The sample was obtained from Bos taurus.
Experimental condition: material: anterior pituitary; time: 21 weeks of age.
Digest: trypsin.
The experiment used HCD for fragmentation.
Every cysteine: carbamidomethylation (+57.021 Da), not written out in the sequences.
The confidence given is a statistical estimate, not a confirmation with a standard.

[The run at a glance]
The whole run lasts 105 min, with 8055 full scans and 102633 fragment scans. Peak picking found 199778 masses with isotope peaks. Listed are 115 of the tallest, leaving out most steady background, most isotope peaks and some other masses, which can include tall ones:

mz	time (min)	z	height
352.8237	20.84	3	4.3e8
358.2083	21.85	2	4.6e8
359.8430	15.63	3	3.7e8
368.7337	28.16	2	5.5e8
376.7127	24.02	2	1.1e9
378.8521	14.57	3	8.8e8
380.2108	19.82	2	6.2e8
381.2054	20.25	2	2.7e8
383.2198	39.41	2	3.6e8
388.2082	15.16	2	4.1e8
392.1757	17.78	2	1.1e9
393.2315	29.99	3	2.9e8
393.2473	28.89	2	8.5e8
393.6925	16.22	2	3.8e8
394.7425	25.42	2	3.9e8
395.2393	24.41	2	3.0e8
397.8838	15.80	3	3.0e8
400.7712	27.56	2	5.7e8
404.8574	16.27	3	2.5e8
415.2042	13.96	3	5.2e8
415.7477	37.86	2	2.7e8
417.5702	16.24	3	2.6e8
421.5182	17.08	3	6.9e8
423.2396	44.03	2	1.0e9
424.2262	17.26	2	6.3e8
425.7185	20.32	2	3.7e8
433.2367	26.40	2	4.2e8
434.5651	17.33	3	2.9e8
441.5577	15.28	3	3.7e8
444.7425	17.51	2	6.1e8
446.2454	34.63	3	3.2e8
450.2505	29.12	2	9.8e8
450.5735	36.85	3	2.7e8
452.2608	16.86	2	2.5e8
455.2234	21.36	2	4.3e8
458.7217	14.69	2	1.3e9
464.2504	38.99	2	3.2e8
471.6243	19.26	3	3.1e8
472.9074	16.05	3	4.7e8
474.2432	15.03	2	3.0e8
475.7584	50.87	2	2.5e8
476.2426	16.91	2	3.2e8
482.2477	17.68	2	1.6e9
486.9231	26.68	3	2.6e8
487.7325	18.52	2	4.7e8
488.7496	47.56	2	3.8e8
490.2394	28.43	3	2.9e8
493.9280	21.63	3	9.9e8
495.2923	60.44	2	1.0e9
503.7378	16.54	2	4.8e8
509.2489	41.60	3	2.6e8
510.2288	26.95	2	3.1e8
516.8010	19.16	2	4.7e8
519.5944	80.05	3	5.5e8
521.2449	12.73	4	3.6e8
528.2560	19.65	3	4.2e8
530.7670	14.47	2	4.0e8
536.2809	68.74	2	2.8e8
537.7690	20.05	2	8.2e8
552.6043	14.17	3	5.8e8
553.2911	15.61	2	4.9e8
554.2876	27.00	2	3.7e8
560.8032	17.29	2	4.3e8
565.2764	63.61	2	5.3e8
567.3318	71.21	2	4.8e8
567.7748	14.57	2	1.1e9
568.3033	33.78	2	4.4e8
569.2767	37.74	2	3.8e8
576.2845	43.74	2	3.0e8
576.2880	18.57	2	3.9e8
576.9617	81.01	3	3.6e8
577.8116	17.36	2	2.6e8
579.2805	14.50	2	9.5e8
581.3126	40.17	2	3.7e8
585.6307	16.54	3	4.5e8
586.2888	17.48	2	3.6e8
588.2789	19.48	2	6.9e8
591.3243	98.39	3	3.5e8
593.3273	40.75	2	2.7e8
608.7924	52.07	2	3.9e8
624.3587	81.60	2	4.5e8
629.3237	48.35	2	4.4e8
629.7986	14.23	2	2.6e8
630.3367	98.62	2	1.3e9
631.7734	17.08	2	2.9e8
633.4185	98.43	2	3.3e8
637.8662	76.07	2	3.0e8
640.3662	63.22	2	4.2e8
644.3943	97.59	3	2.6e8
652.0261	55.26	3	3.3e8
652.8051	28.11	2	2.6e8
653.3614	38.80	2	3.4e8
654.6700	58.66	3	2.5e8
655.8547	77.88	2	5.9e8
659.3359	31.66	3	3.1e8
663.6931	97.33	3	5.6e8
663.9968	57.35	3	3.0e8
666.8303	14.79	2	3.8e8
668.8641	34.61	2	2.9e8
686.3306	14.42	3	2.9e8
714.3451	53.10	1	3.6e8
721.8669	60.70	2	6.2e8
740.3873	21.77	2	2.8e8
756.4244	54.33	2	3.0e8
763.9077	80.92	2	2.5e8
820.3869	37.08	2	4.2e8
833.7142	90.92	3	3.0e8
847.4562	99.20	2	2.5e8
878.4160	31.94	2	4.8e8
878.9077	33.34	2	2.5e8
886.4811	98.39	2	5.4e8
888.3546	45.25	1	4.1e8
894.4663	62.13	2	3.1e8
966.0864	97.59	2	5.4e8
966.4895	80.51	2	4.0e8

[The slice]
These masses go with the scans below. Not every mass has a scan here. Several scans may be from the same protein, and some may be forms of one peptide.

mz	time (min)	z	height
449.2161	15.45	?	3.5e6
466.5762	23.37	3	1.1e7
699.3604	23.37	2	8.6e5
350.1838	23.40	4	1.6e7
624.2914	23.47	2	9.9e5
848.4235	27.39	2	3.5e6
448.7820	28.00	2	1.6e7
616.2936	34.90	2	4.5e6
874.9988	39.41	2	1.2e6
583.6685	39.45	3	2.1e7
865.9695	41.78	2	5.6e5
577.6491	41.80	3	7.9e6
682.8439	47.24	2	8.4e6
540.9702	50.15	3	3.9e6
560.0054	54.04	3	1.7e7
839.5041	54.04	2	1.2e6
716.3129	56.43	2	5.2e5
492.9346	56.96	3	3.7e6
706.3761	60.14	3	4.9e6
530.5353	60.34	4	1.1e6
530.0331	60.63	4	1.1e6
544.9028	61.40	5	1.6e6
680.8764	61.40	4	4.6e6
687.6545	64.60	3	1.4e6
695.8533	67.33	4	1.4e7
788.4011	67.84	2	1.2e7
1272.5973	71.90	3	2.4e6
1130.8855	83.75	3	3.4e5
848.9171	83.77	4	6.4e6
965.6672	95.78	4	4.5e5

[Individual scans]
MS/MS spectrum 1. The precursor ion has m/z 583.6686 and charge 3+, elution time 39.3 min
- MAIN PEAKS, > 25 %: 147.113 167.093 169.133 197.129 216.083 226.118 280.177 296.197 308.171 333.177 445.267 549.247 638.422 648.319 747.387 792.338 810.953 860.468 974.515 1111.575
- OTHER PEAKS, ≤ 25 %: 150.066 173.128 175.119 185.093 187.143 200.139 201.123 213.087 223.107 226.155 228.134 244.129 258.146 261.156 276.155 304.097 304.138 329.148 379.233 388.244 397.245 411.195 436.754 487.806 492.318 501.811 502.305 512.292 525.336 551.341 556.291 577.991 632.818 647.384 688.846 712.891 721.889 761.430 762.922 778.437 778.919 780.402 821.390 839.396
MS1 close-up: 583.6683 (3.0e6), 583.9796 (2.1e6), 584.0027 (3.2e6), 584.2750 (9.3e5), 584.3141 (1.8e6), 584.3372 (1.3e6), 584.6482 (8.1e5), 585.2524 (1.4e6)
Matches:
1) KPVVTIHNLVVSEGEK (confident, 99%)
From: FRAS1-related extracellular matrix protein 2 (FREM2, F1MFH3)
Matched peaks:
648.319	y6
747.387	y7
167.093	y3 2+
147.113	y1
169.133	int(PV-CO)
974.515	y9
549.247	y5
197.129	int(PV)
860.468	y8
333.177	y3
638.422	b6
1111.575	y10
445.267	b8 2+
296.197	int(PVV)
810.953	y15 2+
436.754	b8-NH3 2+
397.245	int(PVVT)
201.123	int(VT)
200.139	int(NL-CO)
388.244	b7 2+
556.291	y10 2+
226.155	b2
501.811	b9 2+
712.891	y13 2+
228.134	int(NL)
258.146	y2-H2O
577.991	prec-NH3 3+
525.336	b5
647.384	int(PVVTIH)
551.341	b10 2+
173.128	int(VT-CO)
276.155	y2

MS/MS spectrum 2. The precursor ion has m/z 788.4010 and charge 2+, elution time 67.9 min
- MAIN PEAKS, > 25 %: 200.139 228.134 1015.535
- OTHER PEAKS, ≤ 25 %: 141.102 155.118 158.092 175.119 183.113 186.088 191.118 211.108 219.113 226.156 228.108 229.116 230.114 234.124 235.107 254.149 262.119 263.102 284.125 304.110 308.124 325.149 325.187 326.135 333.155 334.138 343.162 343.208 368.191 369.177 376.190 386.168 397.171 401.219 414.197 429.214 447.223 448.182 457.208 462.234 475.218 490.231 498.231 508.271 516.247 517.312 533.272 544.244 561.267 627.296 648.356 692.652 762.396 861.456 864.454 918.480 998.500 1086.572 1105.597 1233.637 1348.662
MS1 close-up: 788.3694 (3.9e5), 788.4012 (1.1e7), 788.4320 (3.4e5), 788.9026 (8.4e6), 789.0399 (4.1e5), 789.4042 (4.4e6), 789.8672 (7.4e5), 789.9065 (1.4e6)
Matches:
1) NLDFAPGVNMQTIR (confident, 99%)
From: FRAS1-related extracellular matrix protein 2 (FREM2, F1MFH3)
Matched peaks:
1015.535	y9
228.134	b2
200.139	a2
343.162	b3
1086.572	y10
1233.637	y11
1348.662	y12
561.267	b5
211.108	b2-NH3
490.231	b4
263.102	int(DF)
762.396	y6
508.271	y9 2+
918.480	y8
334.138	int(DFA)
235.107	int(DF-CO)
175.119	y1
544.244	b5-NH3
254.149	int(PGV)
326.135	b3-NH3
462.234	a4
998.500	y9-NH3
533.272	a5
325.149	b3-H2O
230.114	int(QT)
627.296	int(PGVNMQ)
325.187	int(APGV)
648.356	y5
368.191	int(PGVN)
219.113	int(FA)
447.223	int(LDFA)
517.312	y4
191.118	int(FA-CO)
861.456	y7
376.190	int(LDF)
158.092	y1-NH3

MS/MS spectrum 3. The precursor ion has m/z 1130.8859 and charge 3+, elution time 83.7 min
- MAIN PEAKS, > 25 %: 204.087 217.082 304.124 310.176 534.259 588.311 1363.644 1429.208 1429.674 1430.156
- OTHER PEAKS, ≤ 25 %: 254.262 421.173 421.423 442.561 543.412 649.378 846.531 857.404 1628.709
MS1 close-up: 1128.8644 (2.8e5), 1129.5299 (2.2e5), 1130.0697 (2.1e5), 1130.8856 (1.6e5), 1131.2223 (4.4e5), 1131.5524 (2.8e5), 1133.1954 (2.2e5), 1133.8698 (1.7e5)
Matches:
1) IGSEFPGAQVTIKPDKDDEPVFYFGDVEYK (tentative, 60%)
From: FRAS1-related extracellular matrix protein 2 (FREM2, F1MFH3), if the peptide is right
Matched peaks:
534.259	b5
310.176	y2
1363.644	y11
1429.208	y25 2+
421.173	int(GSEF)
857.404	y7

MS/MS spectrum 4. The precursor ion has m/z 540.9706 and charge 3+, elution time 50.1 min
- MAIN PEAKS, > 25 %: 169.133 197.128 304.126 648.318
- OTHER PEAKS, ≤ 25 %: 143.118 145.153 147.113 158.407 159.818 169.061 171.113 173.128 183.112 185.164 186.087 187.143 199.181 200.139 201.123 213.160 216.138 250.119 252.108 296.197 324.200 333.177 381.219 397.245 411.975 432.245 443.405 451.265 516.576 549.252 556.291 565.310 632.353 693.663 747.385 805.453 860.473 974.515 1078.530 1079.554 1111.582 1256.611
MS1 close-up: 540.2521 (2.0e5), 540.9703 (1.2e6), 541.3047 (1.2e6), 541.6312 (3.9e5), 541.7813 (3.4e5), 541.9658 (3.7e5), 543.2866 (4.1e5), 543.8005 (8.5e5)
Compared with scan 1, the neutral mass is about 128.09 Da lighter. Shared peaks include scan 1's y3, y5, y6, y7, y8, y9, y10 and y10 2+. Shifted by that mass, divided by the ion's charge: scan 1's b5 to 397.245 (b4 here), b7 2+ to 324.200 (b6 2+ here), b8 2+ to 381.219 (b7 2+ here).
Matches:
1) PVVTIHNLVVSEGEK (confident, 99%)
From: FRAS1-related extracellular matrix protein 2 (FREM2, F1MFH3)
Matched peaks:
169.133	a2
197.128	b2
648.318	y6
185.164	int(LV-CO)
147.113	y1
747.385	y7
549.252	y5
333.177	y3
974.515	y9
296.197	b3
860.473	y8
556.291	y10 2+
451.265	int(VTIH)
201.123	int(VT)
381.219	b7 2+
173.128	int(VT-CO)
324.200	b6 2+
213.160	int(LV)
252.108	int(HN)
397.245	b4
183.112	int(VT-H2O)
1111.582	y10

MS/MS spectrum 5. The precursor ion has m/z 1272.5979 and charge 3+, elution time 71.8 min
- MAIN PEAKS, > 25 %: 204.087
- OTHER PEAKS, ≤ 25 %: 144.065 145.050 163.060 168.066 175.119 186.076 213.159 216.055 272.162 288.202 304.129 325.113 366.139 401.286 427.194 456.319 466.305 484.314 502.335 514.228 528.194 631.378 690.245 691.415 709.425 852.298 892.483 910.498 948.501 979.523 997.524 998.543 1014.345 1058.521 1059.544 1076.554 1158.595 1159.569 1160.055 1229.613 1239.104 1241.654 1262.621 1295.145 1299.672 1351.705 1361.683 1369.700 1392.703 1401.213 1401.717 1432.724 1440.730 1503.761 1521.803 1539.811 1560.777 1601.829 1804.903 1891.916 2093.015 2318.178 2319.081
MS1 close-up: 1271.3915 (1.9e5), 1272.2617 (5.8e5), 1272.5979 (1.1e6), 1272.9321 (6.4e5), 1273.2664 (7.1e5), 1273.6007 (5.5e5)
Matches:
1) LVLGTPQSNSPFGAAVGEQN(HexNAc2Hex5)ETLIR as its M+1 isotope (fairly confident, 90%)
From: FRAS1-related extracellular matrix protein 2 (FREM2, F1MFH3)
Matched peaks:
204.087	ox HexNAc
168.066	ox HexNAc-2H2O
366.139	ox HexHexNAc
186.076	ox HexNAc-H2O
175.119	y1
1401.717	Y1 2+ isotope
528.194	ox Hex2HexNAc
502.335	y4
997.524	b10
1539.811	b16
288.202	y2
484.314	b5
1299.672	Y0 2+
1401.213	Y1 2+
144.065	ox HexNAc fragment
401.286	y3
1059.544	y9
1369.700	b14
631.378	y5
456.319	a5
979.523	b10-H2O
709.425	b7
1521.803	b16-H2O
466.305	b5-H2O
691.415	b7-H2O
1440.730	b15
213.159	b2
910.498	b9
1241.654	b12
1076.554	b11-H2O
1158.595	y10
1601.829	y15
1351.705	b14-H2O
272.162	int(LGT)
892.483	b9-H2O
514.228	int(PQSNS)
427.194	int(PQSN)

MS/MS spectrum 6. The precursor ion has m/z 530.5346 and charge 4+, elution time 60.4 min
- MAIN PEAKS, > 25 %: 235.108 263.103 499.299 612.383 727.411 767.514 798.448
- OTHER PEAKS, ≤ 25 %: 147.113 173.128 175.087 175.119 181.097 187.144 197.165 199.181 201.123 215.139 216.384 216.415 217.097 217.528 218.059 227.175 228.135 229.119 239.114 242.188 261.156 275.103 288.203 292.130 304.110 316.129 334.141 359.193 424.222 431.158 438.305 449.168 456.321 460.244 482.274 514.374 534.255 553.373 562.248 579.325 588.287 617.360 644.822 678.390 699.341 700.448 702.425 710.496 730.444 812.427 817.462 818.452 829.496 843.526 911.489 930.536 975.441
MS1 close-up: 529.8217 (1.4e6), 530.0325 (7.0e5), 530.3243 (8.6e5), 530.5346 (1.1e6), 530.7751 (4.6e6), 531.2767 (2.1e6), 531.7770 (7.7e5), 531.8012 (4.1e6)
Matches:
1) KLITPFELTVEDRDTPDK as its M+2 isotope (fairly confident, 90%)
From: FRAS1-related extracellular matrix protein 2 (FREM2, F1MFH3)
Matched peaks:
456.321	b4
147.113	y1
438.305	b4-H2O
829.496	b7
553.373	b5
460.244	y4
359.193	y3
588.287	y10 2+
644.822	y11 2+
975.441	y8
242.188	b2
700.448	b6

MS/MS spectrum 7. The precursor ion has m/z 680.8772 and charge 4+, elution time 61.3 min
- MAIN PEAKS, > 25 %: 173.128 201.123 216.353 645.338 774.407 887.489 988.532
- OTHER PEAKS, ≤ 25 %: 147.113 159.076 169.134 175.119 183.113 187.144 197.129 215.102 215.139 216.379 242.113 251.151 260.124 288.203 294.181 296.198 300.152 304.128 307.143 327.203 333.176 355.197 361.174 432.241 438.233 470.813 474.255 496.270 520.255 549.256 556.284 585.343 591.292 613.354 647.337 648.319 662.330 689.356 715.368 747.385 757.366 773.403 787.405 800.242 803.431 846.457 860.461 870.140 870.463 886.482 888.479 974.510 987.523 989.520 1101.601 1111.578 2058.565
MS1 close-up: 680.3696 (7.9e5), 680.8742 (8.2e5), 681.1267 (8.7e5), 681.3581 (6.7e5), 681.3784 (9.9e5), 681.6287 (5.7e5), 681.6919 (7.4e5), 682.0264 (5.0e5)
Compared with scan 1, this peptide measures about 971.50 Da heavier. The peaks in common include scan 1's y3, y5, y6, y7, y8, y9, y10 and y10 2+.
Matches:
1) ISISDVDNKKPVVTIHNLVVSEGEK (fairly confident, 90%)
From: FRAS1-related extracellular matrix protein 2 (FREM2, F1MFH3)
Matched peaks:
173.128	a2
201.123	b2
974.510	y9
860.461	y8
296.198	b3-H2O
747.385	y7
549.256	y5
333.176	y3
147.113	y1
1111.578	y10
648.319	y6
556.284	y10 2+
183.113	b2-H2O
327.203	int(NLV)

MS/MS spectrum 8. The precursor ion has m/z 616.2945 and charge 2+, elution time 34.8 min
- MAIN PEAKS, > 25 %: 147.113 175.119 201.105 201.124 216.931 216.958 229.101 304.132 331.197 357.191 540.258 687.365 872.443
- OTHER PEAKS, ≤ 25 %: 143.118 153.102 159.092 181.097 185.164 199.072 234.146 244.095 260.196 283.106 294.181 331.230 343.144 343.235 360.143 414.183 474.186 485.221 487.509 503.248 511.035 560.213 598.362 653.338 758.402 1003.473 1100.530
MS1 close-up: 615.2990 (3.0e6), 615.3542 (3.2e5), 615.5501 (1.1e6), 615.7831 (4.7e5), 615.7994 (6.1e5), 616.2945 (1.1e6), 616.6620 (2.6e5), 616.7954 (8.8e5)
Matches:
1) MPMNAALGDPSK (confident, 99%)
From: FRAS1-related extracellular matrix protein 2 (FREM2, F1MFH3)
Matched peaks:
331.197	y3
147.113	y1
872.443	y9
201.105	a2
687.365	y7
229.101	b2
343.144	int(PMN)
758.402	y8
1003.473	y10
234.146	y2
503.248	y5
360.143	b3
1100.530	y11
414.183	int(PMNA)
474.186	b4

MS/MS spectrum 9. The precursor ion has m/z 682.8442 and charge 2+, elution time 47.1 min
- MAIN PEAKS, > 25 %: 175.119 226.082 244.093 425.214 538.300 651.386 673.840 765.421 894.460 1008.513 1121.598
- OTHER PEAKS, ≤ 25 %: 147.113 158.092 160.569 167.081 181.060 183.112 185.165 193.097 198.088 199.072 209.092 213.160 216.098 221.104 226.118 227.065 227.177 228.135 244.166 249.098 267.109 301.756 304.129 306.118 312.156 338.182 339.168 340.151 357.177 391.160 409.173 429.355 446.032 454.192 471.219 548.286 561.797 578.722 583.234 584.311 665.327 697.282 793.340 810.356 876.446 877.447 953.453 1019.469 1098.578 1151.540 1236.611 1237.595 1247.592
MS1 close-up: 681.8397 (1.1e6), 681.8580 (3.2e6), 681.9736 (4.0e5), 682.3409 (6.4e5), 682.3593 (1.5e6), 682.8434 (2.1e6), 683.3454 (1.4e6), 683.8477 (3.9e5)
Matches:
1) QDLNENLISYR (confident, 99%)
From: FRAS1-related extracellular matrix protein 2 (FREM2, F1MFH3)
Matched peaks:
425.214	y3
538.300	y4
244.093	b2
765.421	y6
1008.513	y8
226.082	b2-H2O
1121.598	y9
175.119	y1
651.386	y5
894.460	y7
673.840	prec-H2O 2+
357.177	b3
810.356	b7-NH3
338.182	y2
340.151	b3-NH3
216.098	a2
339.168	b3-H2O
583.234	b5-NH3
227.065	b2-NH3
454.192	b4-NH3
1236.611	y10
228.135	int(LN)
877.447	y7-NH3
697.282	b6-NH3
471.219	b4
158.092	y1-NH3
227.177	int(LI)

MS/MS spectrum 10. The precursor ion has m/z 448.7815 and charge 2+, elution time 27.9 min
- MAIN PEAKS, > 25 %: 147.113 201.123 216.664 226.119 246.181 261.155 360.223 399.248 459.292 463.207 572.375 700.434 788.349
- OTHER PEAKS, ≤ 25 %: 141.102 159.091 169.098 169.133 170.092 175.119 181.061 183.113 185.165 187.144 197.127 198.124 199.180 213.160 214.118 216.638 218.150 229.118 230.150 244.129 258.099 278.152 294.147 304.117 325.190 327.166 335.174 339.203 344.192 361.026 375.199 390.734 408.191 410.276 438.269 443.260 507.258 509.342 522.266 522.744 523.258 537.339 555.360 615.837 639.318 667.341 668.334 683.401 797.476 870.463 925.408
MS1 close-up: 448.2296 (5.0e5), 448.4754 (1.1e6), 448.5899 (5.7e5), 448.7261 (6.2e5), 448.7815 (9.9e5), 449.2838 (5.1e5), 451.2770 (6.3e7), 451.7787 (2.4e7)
Matches:
1) VPQIVVNK (confident, 99%)
From: FRAS1-related extracellular matrix protein 2 (FREM2, F1MFH3)
Matched peaks:
147.113	y1
399.248	y7 2+
572.375	y5
700.434	y6
459.292	y4
261.155	y2
360.223	y3
339.203	int(PQI)
438.269	b4
169.133	a2
683.401	y6-NH3
197.127	b2
537.339	b5
230.150	y4 2+
325.190	b3
390.734	y7-NH3 2+
244.129	y2-NH3
410.276	a4
509.342	a5

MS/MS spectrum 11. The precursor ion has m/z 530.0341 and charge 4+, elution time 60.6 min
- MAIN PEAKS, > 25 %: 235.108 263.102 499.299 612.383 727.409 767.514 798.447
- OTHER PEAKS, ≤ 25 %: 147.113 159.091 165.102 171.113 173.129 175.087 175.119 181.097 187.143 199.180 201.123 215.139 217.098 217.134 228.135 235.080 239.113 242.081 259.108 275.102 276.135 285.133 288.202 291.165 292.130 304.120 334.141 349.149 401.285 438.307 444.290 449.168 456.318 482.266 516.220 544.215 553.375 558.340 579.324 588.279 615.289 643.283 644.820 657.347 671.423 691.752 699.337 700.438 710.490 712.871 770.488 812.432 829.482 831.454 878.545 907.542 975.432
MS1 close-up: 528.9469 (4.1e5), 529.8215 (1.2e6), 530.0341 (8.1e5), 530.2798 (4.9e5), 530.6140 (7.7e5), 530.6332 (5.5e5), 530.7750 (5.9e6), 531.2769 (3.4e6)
Matches:
1) KLITPFELTVEDRDTPDK (fairly confident, 90%)
From: FRAS1-related extracellular matrix protein 2 (FREM2, F1MFH3)
Matched peaks:
456.318	b4
147.113	y1
700.438	b6
829.482	b7
975.432	y8
438.307	b4-H2O
553.375	b5
588.279	y10 2+
644.820	y11 2+
Likely also present: DFADIPNLR, 2+, precursor 530.77. Ions: y1 175.119, b2 263.102, y2 288.202, b3 334.141, b4 449.168, y4 499.299, y5 612.383, y6 727.409, y7 798.447

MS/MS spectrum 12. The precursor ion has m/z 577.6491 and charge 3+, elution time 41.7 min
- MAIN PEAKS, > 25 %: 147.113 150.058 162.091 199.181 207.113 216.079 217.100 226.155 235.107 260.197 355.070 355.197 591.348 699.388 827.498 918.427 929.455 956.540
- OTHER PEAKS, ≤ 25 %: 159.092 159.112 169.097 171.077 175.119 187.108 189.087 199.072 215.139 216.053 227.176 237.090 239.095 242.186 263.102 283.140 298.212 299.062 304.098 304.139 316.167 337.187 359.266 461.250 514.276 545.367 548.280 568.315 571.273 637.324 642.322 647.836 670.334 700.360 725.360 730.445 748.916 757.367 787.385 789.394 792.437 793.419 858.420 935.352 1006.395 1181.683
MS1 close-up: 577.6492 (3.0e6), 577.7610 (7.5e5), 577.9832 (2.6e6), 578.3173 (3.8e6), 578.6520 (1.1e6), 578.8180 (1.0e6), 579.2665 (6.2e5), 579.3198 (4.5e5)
Matches:
1) FSVSEPKEPGQSVVIK (confident, 99%)
From: FRAS1-related extracellular matrix protein 2 (FREM2, F1MFH3)
Matched peaks:
207.113	a2
827.498	y8
226.155	int(PK)
235.107	b2
591.348	y11 2+
355.197	int(EPK)
147.113	y1
217.100	b2-H2O
260.197	y2
956.540	y9
699.388	y13 2+
792.437	y15 2+
159.112	int(SV-CO)
316.167	b3-H2O
187.108	int(SV)
748.916	y14 2+
1181.683	y11
359.266	y3
545.367	y5
283.140	int(PGQ)
242.186	y2-H2O
337.187	int(EPK-H2O)
169.097	int(SV-H2O)
730.445	y7

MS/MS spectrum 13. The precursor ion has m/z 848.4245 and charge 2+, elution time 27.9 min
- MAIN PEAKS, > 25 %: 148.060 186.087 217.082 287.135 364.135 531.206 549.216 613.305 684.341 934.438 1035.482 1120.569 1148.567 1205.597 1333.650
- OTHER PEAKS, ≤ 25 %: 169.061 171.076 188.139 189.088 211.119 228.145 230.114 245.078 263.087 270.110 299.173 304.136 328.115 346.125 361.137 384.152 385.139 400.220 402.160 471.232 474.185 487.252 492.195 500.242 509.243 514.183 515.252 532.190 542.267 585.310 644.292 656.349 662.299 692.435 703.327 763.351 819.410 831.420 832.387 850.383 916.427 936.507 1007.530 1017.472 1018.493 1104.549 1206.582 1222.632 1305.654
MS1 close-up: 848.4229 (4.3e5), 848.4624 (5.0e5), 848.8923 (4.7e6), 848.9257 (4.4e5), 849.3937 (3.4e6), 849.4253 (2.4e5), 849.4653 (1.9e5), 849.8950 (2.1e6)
Matches:
1) SGTDLSQASSVTVTSQK (fairly confident, 90%)
From: FRAS1-related extracellular matrix protein 2 (FREM2, F1MFH3)
Matched peaks:
1205.597	y12-NH3
1007.530	y10
361.137	b4
1222.632	y12
936.507	y9

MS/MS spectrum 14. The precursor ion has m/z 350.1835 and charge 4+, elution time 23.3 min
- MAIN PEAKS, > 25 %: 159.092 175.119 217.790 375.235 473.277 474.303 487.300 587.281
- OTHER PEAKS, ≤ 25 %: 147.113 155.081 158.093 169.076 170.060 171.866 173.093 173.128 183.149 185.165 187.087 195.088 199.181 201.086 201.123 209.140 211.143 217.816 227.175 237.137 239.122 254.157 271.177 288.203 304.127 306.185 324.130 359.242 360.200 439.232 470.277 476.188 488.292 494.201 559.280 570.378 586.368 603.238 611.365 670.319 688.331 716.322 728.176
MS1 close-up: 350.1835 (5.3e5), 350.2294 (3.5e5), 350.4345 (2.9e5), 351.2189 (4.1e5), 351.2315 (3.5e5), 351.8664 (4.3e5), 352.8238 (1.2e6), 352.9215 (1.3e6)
Matches:
1) AEDRDSLHVSLR (confident, 99%)
From: FRAS1-related extracellular matrix protein 2 (FREM2, F1MFH3)
Matched peaks:
474.303	y4
375.235	y3
175.119	y1
173.093	a2
288.203	y2
158.093	y1-NH3
611.365	y5
306.185	y5 2+
271.177	y2-NH3
201.086	b2

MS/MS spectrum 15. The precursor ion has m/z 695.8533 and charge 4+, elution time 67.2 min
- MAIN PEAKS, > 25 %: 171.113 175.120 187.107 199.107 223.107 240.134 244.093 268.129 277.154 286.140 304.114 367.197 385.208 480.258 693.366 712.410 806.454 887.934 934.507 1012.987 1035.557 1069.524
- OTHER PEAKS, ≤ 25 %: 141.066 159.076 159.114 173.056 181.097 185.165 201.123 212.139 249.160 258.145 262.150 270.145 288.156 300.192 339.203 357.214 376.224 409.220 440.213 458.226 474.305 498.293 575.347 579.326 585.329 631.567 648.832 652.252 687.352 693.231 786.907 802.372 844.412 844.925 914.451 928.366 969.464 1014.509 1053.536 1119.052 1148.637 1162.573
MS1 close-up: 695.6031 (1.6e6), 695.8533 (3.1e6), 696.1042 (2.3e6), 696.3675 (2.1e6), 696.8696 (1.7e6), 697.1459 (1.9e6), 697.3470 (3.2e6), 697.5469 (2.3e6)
Matches:
1) GTVPTSVLSYSDYISRPEDHTSVIR as its M+1 isotope (confident, 99%)
From: FRAS1-related extracellular matrix protein 2 (FREM2, F1MFH3)
Matched peaks:
240.134	b3-H2O
268.129	int(PTS-H2O)
1069.524	y18 2+
712.410	y6
1012.987	y17 2+
385.208	int(VPTS)
887.934	y15 2+
286.140	int(PTS)
175.120	y1
786.907	y13 2+
270.145	int(TSV-H2O)
498.293	int(PTSVL)
969.464	y16 2+
159.076	b2
141.066	b2-H2O
575.347	y5
1162.573	y20 2+
648.832	y11 2+
258.145	b3
300.192	int(SVL)
844.412	y14 2+
1119.052	y19 2+
288.156	int(TSV)
1053.536	y9
474.305	y4

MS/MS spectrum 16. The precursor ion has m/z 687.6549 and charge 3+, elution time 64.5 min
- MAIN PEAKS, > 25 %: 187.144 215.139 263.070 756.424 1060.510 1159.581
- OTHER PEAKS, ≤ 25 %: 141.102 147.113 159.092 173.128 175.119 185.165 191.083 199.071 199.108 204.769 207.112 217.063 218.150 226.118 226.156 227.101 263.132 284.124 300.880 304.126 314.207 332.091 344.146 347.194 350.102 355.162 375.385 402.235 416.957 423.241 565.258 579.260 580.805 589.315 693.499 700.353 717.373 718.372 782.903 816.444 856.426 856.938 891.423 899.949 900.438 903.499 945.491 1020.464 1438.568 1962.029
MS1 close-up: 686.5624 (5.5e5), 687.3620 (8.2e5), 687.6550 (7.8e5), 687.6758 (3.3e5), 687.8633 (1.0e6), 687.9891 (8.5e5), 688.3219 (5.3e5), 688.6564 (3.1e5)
Matches:
1) M(ox)DSFEFQVTDGRNPVFR (fairly confident, 90%)
From: FRAS1-related extracellular matrix protein 2 (FREM2, F1MFH3)
Matched peaks:
263.070	b2
175.119	y1
718.372	y12 2+
199.071	b2-CH4SO
891.423	y15-NH3 2+
899.949	y15 2+
350.102	b3
782.903	y13 2+
856.426	y14 2+
423.241	y7 2+
332.091	b3-H2O
580.805	y10 2+

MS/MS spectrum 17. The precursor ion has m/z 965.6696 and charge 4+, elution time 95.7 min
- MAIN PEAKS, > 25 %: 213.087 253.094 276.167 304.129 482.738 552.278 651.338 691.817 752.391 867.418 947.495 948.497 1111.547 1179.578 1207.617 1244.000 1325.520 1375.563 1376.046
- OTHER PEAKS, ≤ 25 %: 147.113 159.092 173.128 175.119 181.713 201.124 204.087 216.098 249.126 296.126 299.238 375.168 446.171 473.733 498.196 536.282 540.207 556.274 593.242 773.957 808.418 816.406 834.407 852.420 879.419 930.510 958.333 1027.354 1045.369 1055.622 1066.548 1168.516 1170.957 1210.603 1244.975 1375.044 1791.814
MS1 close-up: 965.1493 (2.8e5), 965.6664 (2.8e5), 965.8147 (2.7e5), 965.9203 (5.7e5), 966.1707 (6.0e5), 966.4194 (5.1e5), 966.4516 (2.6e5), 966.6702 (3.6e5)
Matches:
1) HDGTESSEDSFSFTVTDGSHTDFYVFPDTVFETR (fairly confident, 90%)
From: FRAS1-related extracellular matrix protein 2 (FREM2, F1MFH3)
Matched peaks:
1111.547	y9
752.391	y6
552.278	y4
867.418	y7
276.167	y2
482.738	y8 2+
213.087	int(PD)
1325.520	b24 2+
253.094	b2
1244.000	b23 2+
651.338	y5
1210.603	y10
556.274	y9 2+
175.119	y1
1375.044	b25 2+
958.333	b9
1045.369	b10
173.128	int(TV-CO)
201.124	int(TV)
1027.354	b10-H2O
473.733	y8-H2O 2+
540.207	b5

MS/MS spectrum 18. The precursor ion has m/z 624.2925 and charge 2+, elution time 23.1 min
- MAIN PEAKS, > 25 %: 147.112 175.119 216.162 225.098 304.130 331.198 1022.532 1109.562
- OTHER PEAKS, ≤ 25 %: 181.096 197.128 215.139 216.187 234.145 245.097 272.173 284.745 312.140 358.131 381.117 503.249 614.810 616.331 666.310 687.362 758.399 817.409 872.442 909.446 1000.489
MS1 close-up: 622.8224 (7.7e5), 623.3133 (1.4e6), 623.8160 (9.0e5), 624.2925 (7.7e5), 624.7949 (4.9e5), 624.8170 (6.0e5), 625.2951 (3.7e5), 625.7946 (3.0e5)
Relative to scan 8, this peptide measures about 16.00 Da heavier. Recurring here: scan 8's y1, y2, y3, y5, y7, y8 and y9. Shifted by that mass: that scan's b2 to 245.097.
Matches:
1) M(ox)PMNAALGDPSK (fairly confident, 90%)
2) MPM(ox)NAALGDPSK (doubtful, 10%)
From: FRAS1-related extracellular matrix protein 2 (FREM2, F1MFH3)
Matched peaks, assuming the first:
331.198	y3
147.112	y1
181.096	b2-CH4SO
503.249	y5
245.097	b2
872.442	y9
758.399	y8
234.145	y2
616.331	y6
687.362	y7
312.140	b3-CH4SO
358.131	b3-H2O

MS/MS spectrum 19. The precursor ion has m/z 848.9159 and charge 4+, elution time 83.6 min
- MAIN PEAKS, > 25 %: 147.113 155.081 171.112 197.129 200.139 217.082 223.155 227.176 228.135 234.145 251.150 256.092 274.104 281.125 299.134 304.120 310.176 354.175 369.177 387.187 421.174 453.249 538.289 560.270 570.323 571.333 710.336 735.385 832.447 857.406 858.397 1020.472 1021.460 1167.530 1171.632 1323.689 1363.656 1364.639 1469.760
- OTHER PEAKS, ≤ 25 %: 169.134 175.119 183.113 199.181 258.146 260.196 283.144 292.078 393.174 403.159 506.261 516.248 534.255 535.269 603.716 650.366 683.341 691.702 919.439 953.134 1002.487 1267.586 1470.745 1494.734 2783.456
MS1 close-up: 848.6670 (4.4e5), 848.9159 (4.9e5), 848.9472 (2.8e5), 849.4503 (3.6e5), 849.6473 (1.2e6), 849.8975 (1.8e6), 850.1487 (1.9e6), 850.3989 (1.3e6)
Matches:
1) IGSEFPGAQVTIKPDKDDEPVFYFGDVEYK as its M+2 isotope (fairly confident, 90%)
From: FRAS1-related extracellular matrix protein 2 (FREM2, F1MFH3)
Matched peaks:
857.406	y7
1167.530	y9
710.336	y6
1020.472	y8
171.112	b2
1363.656	y11
310.176	y2
354.175	int(PGAQ)
147.113	y1
369.177	b4-H2O
538.289	y4
256.092	int(GSE-H2O)
421.174	int(GSEF)
274.104	int(GSE)
387.187	b4
258.146	b3
534.255	b5
953.134	y25 3+
516.248	b5-H2O
506.261	a5

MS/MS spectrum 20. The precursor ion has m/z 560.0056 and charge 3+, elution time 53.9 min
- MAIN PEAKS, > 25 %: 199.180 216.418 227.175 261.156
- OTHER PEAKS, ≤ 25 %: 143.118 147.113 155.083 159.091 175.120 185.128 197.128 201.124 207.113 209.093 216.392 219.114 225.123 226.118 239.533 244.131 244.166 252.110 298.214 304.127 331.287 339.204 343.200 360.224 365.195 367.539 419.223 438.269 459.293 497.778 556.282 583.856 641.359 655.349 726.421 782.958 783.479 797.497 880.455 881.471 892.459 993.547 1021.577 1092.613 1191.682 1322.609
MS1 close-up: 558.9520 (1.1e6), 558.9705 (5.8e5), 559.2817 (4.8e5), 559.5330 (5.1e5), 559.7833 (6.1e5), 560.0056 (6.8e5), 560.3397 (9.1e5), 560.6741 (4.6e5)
Relative to scan 10, this peptide measures about 781.45 Da heavier. The peaks in common include scan 10's y1, y2, y3 and y4.
Matches:
1) ILAVDNRVPQIVVNK (confident, 99%)
From: FRAS1-related extracellular matrix protein 2 (FREM2, F1MFH3)
Matched peaks:
199.180	a2
227.175	b2
261.156	y2
726.421	y13 2+
226.118	int(PQ)
147.113	y1
360.224	y3
244.131	y2-NH3
298.214	b3
797.497	y7
459.293	y4
782.958	y14 2+
583.856	y10 2+
197.128	int(VP)
343.200	y3-NH3
339.204	int(PQI)
185.128	int(LA)
438.269	int(VPQI)

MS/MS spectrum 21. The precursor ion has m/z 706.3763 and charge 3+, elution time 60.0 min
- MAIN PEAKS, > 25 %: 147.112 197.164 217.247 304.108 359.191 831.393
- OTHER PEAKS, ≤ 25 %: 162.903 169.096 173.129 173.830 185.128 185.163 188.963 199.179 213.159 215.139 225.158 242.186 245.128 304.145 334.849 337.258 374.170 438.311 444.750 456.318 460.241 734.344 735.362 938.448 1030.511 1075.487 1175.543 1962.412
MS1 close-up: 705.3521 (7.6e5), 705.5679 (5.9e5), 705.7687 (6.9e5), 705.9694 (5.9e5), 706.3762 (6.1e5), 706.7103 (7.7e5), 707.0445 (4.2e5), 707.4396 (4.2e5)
Matches:
1) KLITPFELTVEDRDTPDK (fairly confident, 90%)
From: FRAS1-related extracellular matrix protein 2 (FREM2, F1MFH3)
Matched peaks:
147.112	y1
359.191	y3
831.393	y14 2+
460.241	y4
1175.543	y10
242.186	b2
337.258	b3-H2O
438.311	b4-H2O
225.158	b2-NH3
456.318	b4
374.170	int(PFE)

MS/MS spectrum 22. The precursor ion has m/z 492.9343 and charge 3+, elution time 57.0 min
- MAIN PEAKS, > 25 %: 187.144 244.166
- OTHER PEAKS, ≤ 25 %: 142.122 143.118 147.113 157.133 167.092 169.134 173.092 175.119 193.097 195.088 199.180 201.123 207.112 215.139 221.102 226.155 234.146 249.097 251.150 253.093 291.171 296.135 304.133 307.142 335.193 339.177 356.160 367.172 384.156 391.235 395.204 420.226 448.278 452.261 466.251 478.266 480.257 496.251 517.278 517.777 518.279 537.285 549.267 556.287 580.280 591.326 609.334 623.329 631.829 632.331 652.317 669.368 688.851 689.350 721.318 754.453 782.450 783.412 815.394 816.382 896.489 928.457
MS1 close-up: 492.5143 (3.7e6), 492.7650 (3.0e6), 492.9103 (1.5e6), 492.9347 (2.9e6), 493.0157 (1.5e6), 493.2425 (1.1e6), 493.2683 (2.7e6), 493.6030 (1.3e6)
Matches:
1) TLATGHLGFMITSK (confident, 99%)
From: FRAS1-related extracellular matrix protein 2 (FREM2, F1MFH3)
Matched peaks:
187.144	a2
147.113	y1
783.412	y7
215.139	b2
632.331	y12 2+ isotope
631.829	y12 2+
335.193	y3
896.489	y8
234.146	y2
367.172	int(ATGH)
448.278	y4
517.278	y9 2+
296.135	int(TGH)

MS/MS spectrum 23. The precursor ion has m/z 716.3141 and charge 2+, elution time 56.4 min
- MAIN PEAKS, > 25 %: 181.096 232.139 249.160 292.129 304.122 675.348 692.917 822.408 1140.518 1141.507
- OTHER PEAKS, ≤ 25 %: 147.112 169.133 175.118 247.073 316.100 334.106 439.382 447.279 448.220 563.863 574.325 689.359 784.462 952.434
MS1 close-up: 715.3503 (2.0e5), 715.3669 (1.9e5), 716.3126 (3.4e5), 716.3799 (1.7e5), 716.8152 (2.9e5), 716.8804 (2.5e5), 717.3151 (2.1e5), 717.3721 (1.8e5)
Matches:
1) MDSFEFQVTDGR (confident, 99%)
From: FRAS1-related extracellular matrix protein 2 (FREM2, F1MFH3)
Matched peaks:
232.139	y2
822.408	y7
675.348	y6
247.073	b2
316.100	b3-H2O
175.118	y1
448.220	y4
334.106	b3

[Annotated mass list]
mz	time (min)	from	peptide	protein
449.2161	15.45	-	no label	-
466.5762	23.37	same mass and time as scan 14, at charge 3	AEDRDSLHVSLR	FREM2
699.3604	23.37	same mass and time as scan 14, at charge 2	AEDRDSLHVSLR	FREM2
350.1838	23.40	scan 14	AEDRDSLHVSLR	FREM2
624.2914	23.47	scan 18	M(ox)PMNAALGDPSK (site uncertain)	FREM2
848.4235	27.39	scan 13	SGTDLSQASSVTVTSQK	FREM2
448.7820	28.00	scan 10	VPQIVVNK	FREM2
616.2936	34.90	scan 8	MPMNAALGDPSK	FREM2
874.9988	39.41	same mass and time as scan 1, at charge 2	KPVVTIHNLVVSEGEK	FREM2
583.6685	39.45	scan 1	KPVVTIHNLVVSEGEK	FREM2
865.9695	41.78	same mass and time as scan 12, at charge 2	FSVSEPKEPGQSVVIK	FREM2
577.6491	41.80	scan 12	FSVSEPKEPGQSVVIK	FREM2
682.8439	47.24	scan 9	QDLNENLISYR	FREM2
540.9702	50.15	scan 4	PVVTIHNLVVSEGEK	FREM2
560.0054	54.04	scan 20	ILAVDNRVPQIVVNK	FREM2
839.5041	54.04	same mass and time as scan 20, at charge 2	ILAVDNRVPQIVVNK	FREM2
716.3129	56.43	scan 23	MDSFEFQVTDGR	FREM2
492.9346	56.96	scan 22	TLATGHLGFMITSK	FREM2
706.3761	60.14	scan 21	KLITPFELTVEDRDTPDK	FREM2
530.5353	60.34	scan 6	KLITPFELTVEDRDTPDK as its M+2 isotope	FREM2
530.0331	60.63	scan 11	KLITPFELTVEDRDTPDK	FREM2
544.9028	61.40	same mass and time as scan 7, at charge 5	ISISDVDNKKPVVTIHNLVVSEGEK	FREM2
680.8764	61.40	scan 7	ISISDVDNKKPVVTIHNLVVSEGEK	FREM2
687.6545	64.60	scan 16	M(ox)DSFEFQVTDGRNPVFR	FREM2
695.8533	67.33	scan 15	GTVPTSVLSYSDYISRPEDHTSVIR as its M+1 isotope	FREM2
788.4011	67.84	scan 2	NLDFAPGVNMQTIR	FREM2
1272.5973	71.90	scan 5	LVLGTPQSNSPFGAAVGEQN(HexNAc2Hex5)ETLIR as its M+1 isotope	FREM2
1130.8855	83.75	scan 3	IGSEFPGAQVTIKPDKDDEPVFYFGDVEYK (uncertain)	FREM2, if the peptide is right
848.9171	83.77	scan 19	IGSEFPGAQVTIKPDKDDEPVFYFGDVEYK as its M+2 isotope	FREM2
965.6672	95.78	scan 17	HDGTESSEDSFSFTVTDGSHTDFYVFPDTVFETR	FREM2

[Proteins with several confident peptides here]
- Scans 1, 2, 4, 5, 6, 7, 8, 9, 10, 11, 12, 13, 14, 15, 16, 17, 18, 19, 20, 21, 22 and 23: 19 peptides of FRAS1-related extracellular matrix protein 2 (FREM2, F1MFH3). These scans cover residues 1504-1520, 1524-1566, 1595-1639, 1648-1662, 1669-1682, 1686-1697, 1927-1951, 1989-2018, 2033-2049, 2067-2080, 2104-2115, 2217-2241 and 2258-2273 of its 3172 residues. Scan 3 may belong here too.